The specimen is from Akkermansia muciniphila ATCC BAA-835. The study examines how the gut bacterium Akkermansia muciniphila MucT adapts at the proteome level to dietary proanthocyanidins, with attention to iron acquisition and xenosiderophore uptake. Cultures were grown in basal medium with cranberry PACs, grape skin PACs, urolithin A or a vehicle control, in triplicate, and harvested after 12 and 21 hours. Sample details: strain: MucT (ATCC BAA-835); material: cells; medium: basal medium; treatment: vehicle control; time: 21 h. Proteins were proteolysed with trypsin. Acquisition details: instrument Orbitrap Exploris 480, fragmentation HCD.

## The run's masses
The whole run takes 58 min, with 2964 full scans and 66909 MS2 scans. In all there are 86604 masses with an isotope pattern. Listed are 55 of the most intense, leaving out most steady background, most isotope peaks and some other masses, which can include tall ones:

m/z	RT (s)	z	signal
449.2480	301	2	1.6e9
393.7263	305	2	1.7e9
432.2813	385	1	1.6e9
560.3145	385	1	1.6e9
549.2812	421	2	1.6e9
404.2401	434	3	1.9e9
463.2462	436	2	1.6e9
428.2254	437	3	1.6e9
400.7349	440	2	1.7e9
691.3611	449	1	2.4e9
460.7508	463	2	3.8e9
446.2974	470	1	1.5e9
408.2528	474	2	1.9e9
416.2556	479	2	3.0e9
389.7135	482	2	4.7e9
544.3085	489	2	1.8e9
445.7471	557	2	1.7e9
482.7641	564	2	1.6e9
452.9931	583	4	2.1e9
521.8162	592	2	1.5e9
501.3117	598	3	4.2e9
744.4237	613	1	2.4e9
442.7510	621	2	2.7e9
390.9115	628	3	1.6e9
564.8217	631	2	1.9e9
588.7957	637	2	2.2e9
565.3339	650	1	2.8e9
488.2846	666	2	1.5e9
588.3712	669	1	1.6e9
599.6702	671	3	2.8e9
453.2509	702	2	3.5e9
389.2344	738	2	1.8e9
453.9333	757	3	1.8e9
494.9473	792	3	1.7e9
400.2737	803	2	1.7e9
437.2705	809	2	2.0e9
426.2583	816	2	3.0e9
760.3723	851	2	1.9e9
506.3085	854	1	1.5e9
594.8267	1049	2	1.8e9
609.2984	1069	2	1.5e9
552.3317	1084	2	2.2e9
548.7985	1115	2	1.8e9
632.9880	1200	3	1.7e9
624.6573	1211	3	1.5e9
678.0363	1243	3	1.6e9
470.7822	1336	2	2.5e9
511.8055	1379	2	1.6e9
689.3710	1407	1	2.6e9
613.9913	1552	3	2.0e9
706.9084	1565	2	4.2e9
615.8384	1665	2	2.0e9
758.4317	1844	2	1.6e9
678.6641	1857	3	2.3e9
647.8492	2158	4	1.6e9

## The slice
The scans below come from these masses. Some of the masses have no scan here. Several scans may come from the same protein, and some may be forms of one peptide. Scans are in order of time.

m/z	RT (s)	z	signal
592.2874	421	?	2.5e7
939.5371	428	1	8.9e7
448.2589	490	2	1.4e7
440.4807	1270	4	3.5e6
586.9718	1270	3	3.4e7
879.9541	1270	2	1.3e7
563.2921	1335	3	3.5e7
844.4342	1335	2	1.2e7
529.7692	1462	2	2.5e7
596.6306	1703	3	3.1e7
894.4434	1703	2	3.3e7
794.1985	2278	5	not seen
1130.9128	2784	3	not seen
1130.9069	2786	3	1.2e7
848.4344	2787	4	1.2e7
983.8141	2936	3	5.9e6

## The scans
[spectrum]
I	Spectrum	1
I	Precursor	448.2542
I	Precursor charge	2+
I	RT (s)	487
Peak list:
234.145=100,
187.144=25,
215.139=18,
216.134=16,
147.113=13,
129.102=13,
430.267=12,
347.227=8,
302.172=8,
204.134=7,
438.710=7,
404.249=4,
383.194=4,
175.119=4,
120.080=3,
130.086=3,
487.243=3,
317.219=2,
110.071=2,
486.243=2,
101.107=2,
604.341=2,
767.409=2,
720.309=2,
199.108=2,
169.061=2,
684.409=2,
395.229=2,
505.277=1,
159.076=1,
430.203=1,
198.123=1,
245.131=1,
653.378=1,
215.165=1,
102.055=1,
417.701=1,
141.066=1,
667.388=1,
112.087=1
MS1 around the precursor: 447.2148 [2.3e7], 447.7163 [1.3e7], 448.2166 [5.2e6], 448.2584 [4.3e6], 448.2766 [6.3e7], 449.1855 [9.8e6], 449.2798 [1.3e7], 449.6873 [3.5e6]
Candidate: none found

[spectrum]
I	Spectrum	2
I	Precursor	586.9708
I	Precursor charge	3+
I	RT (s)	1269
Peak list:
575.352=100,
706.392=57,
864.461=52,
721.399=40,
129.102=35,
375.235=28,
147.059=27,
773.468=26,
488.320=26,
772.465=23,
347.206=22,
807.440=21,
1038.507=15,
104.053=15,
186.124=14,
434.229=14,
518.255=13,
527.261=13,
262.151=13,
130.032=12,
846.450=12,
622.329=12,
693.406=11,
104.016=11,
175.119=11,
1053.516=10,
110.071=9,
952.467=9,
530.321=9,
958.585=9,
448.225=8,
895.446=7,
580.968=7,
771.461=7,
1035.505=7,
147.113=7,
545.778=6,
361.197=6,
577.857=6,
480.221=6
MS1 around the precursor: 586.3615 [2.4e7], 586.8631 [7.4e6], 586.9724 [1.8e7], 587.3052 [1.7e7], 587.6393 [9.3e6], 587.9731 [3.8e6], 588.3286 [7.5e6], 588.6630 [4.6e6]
Candidate: KLHEGGVC[Propionamide]GTMSLISR
P(correct): 0.90
Source protein: Uncharacterized protein (Amuc_2112, B2UPP3)
Peak annotations: 575.352 = y5 | 706.392 = y6 | 864.461 = y8 | 721.399 = b7 | 375.235 = y3 | 488.320 = y4 | 807.440 = y7 | 1038.507 = y9 | 104.053 = immonium M | 518.255 = b10-H2O++ | 527.261 = b10++ | 262.151 = y2 | 846.450 = y8-H2O | 622.329 = b6 | 693.406 = a7 | 175.119 = y1 | 1053.516 = b10 | 110.071 = immonium H | 952.467 = b9 | 448.225 = b8++ | 895.446 = b8 | 580.968 = prec-H2O+++ | 1035.505 = b10-H2O

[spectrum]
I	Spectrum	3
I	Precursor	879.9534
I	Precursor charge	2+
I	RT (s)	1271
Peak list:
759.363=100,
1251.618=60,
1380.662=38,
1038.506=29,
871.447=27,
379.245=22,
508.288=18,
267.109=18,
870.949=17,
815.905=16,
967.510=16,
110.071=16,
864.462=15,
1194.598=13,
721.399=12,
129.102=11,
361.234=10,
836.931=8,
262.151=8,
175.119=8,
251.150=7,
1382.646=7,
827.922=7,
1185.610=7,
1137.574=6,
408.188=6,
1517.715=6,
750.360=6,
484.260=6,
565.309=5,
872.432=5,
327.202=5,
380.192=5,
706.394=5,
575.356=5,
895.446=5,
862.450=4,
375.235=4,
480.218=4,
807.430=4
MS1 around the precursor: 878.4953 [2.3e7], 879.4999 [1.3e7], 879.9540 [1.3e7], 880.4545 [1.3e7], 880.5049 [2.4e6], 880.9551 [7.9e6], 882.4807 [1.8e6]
Same neutral mass as scan 2, in a different charge state and at about the same time. Shared peaks include scan 2's b8, y1, y2, y3, y5, y6, y8 and y9.
Candidate: KLHEGGVC[Propionamide]GTMSLISR
P(correct): 0.90
Source protein: Uncharacterized protein (Amuc_2112, B2UPP3)
Peak annotations: 759.363 = y14++ | 1251.618 = y12 | 1380.662 = y13 | 1038.506 = y9 | 871.447 = prec-NH3++ | 379.245 = b3 | 508.288 = b4 | 267.109 = int HE | 870.949 = prec-H2O++ | 815.905 = y15++ | 110.071 = immonium H | 864.462 = y8 | 1194.598 = y11 | 721.399 = b7 | 361.234 = b3-H2O | 262.151 = y2 | 175.119 = y1 | 251.150 = int LH | 1137.574 = y10 | 1517.715 = y14 | 750.360 = y14-H2O++ | 565.309 = b5 | 380.192 = int LHE | 706.394 = y6 | 575.356 = y5 | 895.446 = b8 | 375.235 = y3

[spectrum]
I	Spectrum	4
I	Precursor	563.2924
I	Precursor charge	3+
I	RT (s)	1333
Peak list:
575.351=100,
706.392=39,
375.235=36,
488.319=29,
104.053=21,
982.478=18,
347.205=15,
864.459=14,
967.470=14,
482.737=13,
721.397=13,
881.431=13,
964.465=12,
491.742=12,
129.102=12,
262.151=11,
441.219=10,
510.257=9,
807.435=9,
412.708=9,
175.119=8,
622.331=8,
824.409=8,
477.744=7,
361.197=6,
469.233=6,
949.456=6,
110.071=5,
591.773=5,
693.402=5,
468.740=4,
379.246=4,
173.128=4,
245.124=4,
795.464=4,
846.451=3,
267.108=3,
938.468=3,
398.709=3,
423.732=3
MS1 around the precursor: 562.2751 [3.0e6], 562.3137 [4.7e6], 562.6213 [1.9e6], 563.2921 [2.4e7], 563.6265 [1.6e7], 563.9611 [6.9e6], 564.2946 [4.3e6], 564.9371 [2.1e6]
Compared with scan 2, this peptide measures about 71.04 Da lighter. Shared peaks include that scan's y1, y2, y3, y4, y5, y6, y7 and y8. Moved by the same mass, divided by the ion's charge: scan 2's b8 to 824.409, b8++ to 412.708, b9 to 881.431, b10 to 982.478, b10++ to 491.742.
Candidate: KLHEGGVCGTMSLISR
P(correct): 0.99
Source protein: Uncharacterized protein (Amuc_2112, B2UPP3)
Peak annotations: 575.351 = y5 | 706.392 = y6 | 375.235 = y3 | 488.319 = y4 | 104.053 = immonium M | 982.478 = b10 | 864.459 = y8 | 967.470 = y9 | 482.737 = b10-H2O++ | 721.397 = b7 | 881.431 = b9 | 964.465 = b10-H2O | 491.742 = b10++ | 262.151 = y2 | 441.219 = b9++ | 807.435 = y7 | 412.708 = b8++ | 175.119 = y1 | 622.331 = b6 | 824.409 = b8 | 949.456 = y9-H2O | 110.071 = immonium H | 591.773 = b12-H2O++ | 693.402 = a7 | 379.246 = b3 | 245.124 = y2-NH3 | 846.451 = y8-H2O | 267.108 = int HE | 423.732 = y8-H2O++

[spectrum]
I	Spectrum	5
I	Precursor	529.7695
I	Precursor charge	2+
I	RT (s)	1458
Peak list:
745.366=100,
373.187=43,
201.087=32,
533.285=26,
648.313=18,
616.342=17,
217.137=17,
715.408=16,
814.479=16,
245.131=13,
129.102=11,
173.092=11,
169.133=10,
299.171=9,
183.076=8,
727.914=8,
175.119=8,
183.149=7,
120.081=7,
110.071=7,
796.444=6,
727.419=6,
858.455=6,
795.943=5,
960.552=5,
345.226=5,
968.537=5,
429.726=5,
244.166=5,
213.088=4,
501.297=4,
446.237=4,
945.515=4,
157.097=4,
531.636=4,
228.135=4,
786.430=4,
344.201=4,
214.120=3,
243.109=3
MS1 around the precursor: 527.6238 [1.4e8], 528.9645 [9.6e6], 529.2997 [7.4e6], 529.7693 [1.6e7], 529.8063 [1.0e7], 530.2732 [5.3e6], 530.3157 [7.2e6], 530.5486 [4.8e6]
Candidate: EALPDGMGIR
P(correct): 0.99
Source protein: Uncharacterized protein (Amuc_2112, B2UPP3)
Peak annotations: 745.366 = y7 | 373.187 = y7++ | 201.087 = b2 | 533.285 = y5 | 648.313 = y6 | 173.092 = a2 | 183.076 = b2-H2O | 175.119 = y1 | 858.455 = y8 | 345.226 = y3 | 429.726 = y8++ | 213.088 = int PD

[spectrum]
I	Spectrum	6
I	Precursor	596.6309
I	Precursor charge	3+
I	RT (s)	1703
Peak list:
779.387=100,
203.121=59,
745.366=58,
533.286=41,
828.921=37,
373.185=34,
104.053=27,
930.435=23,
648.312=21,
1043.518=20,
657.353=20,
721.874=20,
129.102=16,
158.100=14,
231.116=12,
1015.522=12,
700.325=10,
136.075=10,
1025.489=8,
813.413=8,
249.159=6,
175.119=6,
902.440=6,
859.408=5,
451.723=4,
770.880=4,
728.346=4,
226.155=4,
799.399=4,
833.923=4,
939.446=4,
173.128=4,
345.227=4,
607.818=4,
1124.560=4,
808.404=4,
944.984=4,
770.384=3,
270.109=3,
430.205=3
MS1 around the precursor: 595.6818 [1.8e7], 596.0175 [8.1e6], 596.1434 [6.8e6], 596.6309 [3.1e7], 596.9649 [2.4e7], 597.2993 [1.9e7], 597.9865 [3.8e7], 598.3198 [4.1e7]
Compared with scan 5, the neutral mass is about 729.35 Da heavier. Recurring here: scan 5's y1, y3, y5, y6, y7 and y7++. Moved by the same mass: scan 5's b2 to 930.435 (b8 here).
Candidate: MVDEVREALPDGMGIR
P(correct): 0.99
Source protein: Uncharacterized protein (Amuc_2112, B2UPP3)
Peak annotations: 779.387 = y14++ | 203.121 = a2 | 745.366 = y7 | 533.286 = y5 | 828.921 = y15++ | 373.185 = y7++ | 104.053 = immonium M | 930.435 = b8 | 648.312 = y6 | 1043.518 = b9 | 657.353 = y12++ | 721.874 = y13++ | 231.116 = b2 | 1015.522 = a9 | 175.119 = y1 | 902.440 = a8 | 770.880 = y14-NH3++ | 728.346 = y7-NH3 | 345.227 = y3 | 607.818 = y11++ | 770.384 = y14-H2O++ | 270.109 = int PDG | 430.205 = b7++

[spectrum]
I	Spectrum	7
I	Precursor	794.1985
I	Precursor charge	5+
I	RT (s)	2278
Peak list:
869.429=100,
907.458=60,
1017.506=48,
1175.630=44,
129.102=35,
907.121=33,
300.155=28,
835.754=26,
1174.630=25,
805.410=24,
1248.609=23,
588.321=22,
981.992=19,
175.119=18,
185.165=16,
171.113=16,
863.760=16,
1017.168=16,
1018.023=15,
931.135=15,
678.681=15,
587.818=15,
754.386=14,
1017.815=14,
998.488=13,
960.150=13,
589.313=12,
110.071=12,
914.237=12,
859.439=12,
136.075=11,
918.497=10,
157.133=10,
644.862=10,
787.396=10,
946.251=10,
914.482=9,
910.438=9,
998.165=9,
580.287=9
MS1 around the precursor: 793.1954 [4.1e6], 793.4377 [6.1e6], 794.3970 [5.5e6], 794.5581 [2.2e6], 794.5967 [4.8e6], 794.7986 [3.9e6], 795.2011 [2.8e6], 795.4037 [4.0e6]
Candidate: KYPTVSEIGDSAITEDNLAGFLHEYMYRHGQLRR
P(correct): 0.90
Source protein: Uncharacterized protein (Amuc_2112, B2UPP3)
Peak annotations: 869.429 = y21+++ | 907.458 = y22+++ isotope | 1017.506 = y16++ | 907.121 = y22+++ | 300.155 = int EIG | 835.754 = y20+++ | 805.410 = b7 | 1248.609 = b12 | 981.992 = y15++ | 175.119 = y1 | 171.113 = int IG | 1017.168 = y26+++ | 678.681 = y16+++ | 754.386 = y18+++ | 110.071 = immonium H | 136.075 = immonium Y | 918.497 = b8 | 787.396 = b7-H2O | 998.165 = y25+++ | 580.287 = b11-H2O++

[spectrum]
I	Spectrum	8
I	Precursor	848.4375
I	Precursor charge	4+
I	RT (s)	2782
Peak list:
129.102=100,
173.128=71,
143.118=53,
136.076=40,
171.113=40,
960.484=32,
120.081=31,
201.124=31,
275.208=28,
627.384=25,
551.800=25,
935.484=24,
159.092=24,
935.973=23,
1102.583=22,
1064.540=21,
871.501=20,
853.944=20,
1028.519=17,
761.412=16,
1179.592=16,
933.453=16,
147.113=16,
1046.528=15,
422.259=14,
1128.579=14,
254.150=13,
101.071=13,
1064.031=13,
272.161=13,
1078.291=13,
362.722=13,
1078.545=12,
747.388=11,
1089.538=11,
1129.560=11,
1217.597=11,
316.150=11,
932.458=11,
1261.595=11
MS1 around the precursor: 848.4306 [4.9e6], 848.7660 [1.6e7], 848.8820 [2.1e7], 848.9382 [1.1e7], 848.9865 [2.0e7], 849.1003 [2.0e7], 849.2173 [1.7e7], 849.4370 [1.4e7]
Candidate: TVLKANPFYTEAWYTLFKQEPQDLMGATK
P(correct): 0.90
Source protein: Uncharacterized protein (Amuc_2112, B2UPP3)
Peak annotations: 129.102 = y1-H2O | 173.128 = a2 | 136.076 = immonium Y | 960.484 = y9 | 120.081 = immonium F | 201.124 = b2 | 627.384 = b6 | 935.484 = y16++ | 159.092 = immonium W | 1064.540 = y18++ isotope | 871.501 = b8 | 853.944 = y15++ | 1028.519 = y17++ | 147.113 = y1 | 101.071 = immonium Q | 1064.031 = y18++ | 362.722 = b7++ | 1089.538 = y10 | 1217.597 = y11

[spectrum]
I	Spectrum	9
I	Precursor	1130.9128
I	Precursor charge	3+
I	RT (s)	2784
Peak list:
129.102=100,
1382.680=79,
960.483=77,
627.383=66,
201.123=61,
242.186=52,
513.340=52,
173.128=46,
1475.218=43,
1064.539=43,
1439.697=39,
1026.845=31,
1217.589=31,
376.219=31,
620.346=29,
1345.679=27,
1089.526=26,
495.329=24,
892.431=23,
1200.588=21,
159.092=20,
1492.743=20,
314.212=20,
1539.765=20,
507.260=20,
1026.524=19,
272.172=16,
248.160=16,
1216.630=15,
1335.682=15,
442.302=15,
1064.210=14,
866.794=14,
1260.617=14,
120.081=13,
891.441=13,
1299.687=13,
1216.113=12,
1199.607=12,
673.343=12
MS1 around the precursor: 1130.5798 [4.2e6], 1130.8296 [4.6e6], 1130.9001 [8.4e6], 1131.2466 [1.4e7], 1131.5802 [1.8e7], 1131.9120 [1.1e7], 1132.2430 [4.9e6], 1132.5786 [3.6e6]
The same neutral mass as scan 8, in a different charge state and at about the same time. The peaks in common include scan 8's b2, b6, y9, y10 and y11.
Candidate: TVLKANPFYTEAWYTLFKQEPQDLMGATK
P(correct): 0.99
Source protein: Uncharacterized protein (Amuc_2112, B2UPP3)
Peak annotations: 129.102 = y1-H2O | 1382.680 = y23++ | 960.483 = y9 | 627.383 = b6 | 201.123 = b2 | 242.186 = int LK | 513.340 = b5 | 173.128 = a2 | 1475.218 = y25++ | 1064.539 = y27+++ isotope | 1439.697 = y24++ | 1217.589 = y11 | 376.219 = y4 | 620.346 = y6 | 1345.679 = y12 | 1089.526 = y10 | 495.329 = b5-H2O | 159.092 = immonium W | 1492.743 = y13 | 314.212 = b3 | 507.260 = y5 | 248.160 = y2 | 442.302 = b4 | 1064.210 = y27+++ | 1260.617 = y21++ | 120.081 = immonium F | 1216.113 = b20++ | 673.343 = y12++

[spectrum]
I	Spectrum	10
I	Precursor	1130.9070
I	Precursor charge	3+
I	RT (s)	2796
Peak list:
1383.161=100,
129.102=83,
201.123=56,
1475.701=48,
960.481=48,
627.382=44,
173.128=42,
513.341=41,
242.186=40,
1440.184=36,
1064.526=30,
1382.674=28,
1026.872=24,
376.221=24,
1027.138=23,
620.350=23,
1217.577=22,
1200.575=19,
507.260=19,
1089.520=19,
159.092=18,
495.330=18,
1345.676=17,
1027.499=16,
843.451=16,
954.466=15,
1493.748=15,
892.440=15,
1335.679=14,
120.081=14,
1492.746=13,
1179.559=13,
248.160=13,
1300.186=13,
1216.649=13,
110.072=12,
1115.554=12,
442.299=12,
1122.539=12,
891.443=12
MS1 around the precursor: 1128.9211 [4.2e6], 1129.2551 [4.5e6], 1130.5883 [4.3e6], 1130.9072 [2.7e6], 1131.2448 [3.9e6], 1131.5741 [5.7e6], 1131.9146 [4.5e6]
The same precursor as scan 9 and at about the same time. Shared peaks include that scan's y5, y6, y9, y10, y11, y12, y13 and y23++.
Candidate: TVLKANPFYTEAWYTLFKQEPQDLMGATK
P(correct): 0.99
Source protein: Uncharacterized protein (Amuc_2112, B2UPP3)
Peak annotations: 129.102 = y1-H2O | 201.123 = b2 | 1475.701 = y13-NH3 | 960.481 = y9 | 627.382 = b6 | 173.128 = a2 | 513.341 = b5 | 242.186 = int LK | 1382.674 = y23++ | 376.221 = y4 | 620.350 = y6 | 1217.577 = y11 | 1200.575 = y11-NH3 | 507.260 = y5 | 1089.520 = y10 | 159.092 = immonium W | 495.330 = b5-H2O | 1345.676 = y12 | 1493.748 = y13 isotope | 1335.679 = b12 | 120.081 = immonium F | 1492.746 = y13 | 248.160 = y2 | 442.299 = b4

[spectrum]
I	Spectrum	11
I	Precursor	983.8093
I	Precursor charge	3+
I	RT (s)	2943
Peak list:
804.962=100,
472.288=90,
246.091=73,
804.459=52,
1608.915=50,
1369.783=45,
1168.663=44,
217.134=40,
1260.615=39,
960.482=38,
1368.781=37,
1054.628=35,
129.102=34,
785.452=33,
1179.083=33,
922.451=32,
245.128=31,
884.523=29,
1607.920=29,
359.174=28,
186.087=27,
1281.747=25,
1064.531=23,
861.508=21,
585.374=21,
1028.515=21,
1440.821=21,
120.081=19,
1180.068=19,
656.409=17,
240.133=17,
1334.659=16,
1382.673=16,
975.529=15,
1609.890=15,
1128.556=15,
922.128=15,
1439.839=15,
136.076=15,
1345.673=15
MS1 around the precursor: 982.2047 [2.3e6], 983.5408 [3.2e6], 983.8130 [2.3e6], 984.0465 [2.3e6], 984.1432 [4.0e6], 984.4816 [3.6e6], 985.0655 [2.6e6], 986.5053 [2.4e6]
Compared with scan 10, the neutral mass is about 441.29 Da lighter. Shared peaks include that scan's y9, y12 and y23++. Moved by the same mass: that scan's b6 to 186.087 (b2 here).
Candidate: ANPFYTEAWYTLFKQEPQDLMGATK
P(correct): 0.90
Source protein: Uncharacterized protein (Amuc_2112, B2UPP3)
Peak annotations: 1260.615 = y21++ | 960.482 = y9 | 129.102 = y1-H2O | 1179.083 = y20++ | 245.128 = y5-H2O++ | 186.087 = b2 | 1028.515 = y17++ | 120.081 = immonium F | 1382.673 = y23++ | 1128.556 = y19++ | 136.076 = immonium Y | 1345.673 = y12
Apparently also in the isolation window: MNLPAASLNGLVEALPSLR, 2+, precursor 983.55. Ions: 246.091 = b2 | 359.174 = b3 | 472.288 = y4 | 585.374 = y5 | 656.409 = y6 | 785.452 = y7 | 884.523 = y8 | 1054.628 = y10 | 1168.663 = y11 | 1281.747 = y12 | 1368.781 = y13 | 1607.920 = y16

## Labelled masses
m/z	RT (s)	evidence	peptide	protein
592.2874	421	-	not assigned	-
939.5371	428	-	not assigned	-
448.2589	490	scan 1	not assigned	-
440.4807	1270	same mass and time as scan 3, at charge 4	KLHEGGVC[Propionamide]GTMSLISR	Uncharacterized protein (B2UPP3)
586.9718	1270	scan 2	KLHEGGVC[Propionamide]GTMSLISR	Uncharacterized protein (B2UPP3)
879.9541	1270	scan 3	KLHEGGVC[Propionamide]GTMSLISR	Uncharacterized protein (B2UPP3)
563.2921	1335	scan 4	KLHEGGVCGTMSLISR	Uncharacterized protein (B2UPP3)
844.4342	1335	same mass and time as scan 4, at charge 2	KLHEGGVCGTMSLISR	Uncharacterized protein (B2UPP3)
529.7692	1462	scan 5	EALPDGMGIR	Uncharacterized protein (B2UPP3)
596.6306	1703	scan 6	MVDEVREALPDGMGIR	Uncharacterized protein (B2UPP3)
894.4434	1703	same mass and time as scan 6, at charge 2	MVDEVREALPDGMGIR	Uncharacterized protein (B2UPP3)
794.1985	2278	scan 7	KYPTVSEIGDSAITEDNLAGFLHEYMYRHGQLRR	Uncharacterized protein (B2UPP3)
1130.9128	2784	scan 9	TVLKANPFYTEAWYTLFKQEPQDLMGATK	Uncharacterized protein (B2UPP3)
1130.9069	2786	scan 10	TVLKANPFYTEAWYTLFKQEPQDLMGATK	Uncharacterized protein (B2UPP3)
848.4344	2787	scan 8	TVLKANPFYTEAWYTLFKQEPQDLMGATK	Uncharacterized protein (B2UPP3)
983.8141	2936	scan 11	ANPFYTEAWYTLFKQEPQDLMGATK	Uncharacterized protein (B2UPP3)

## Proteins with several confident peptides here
- Scans 2, 3, 4, 5, 6, 7, 8, 9, 10 and 11: 6 peptides of Uncharacterized protein (Amuc_2112, B2UPP3). These scans cover residues 427-460, 570-585 and 704-748 of its 969 residues.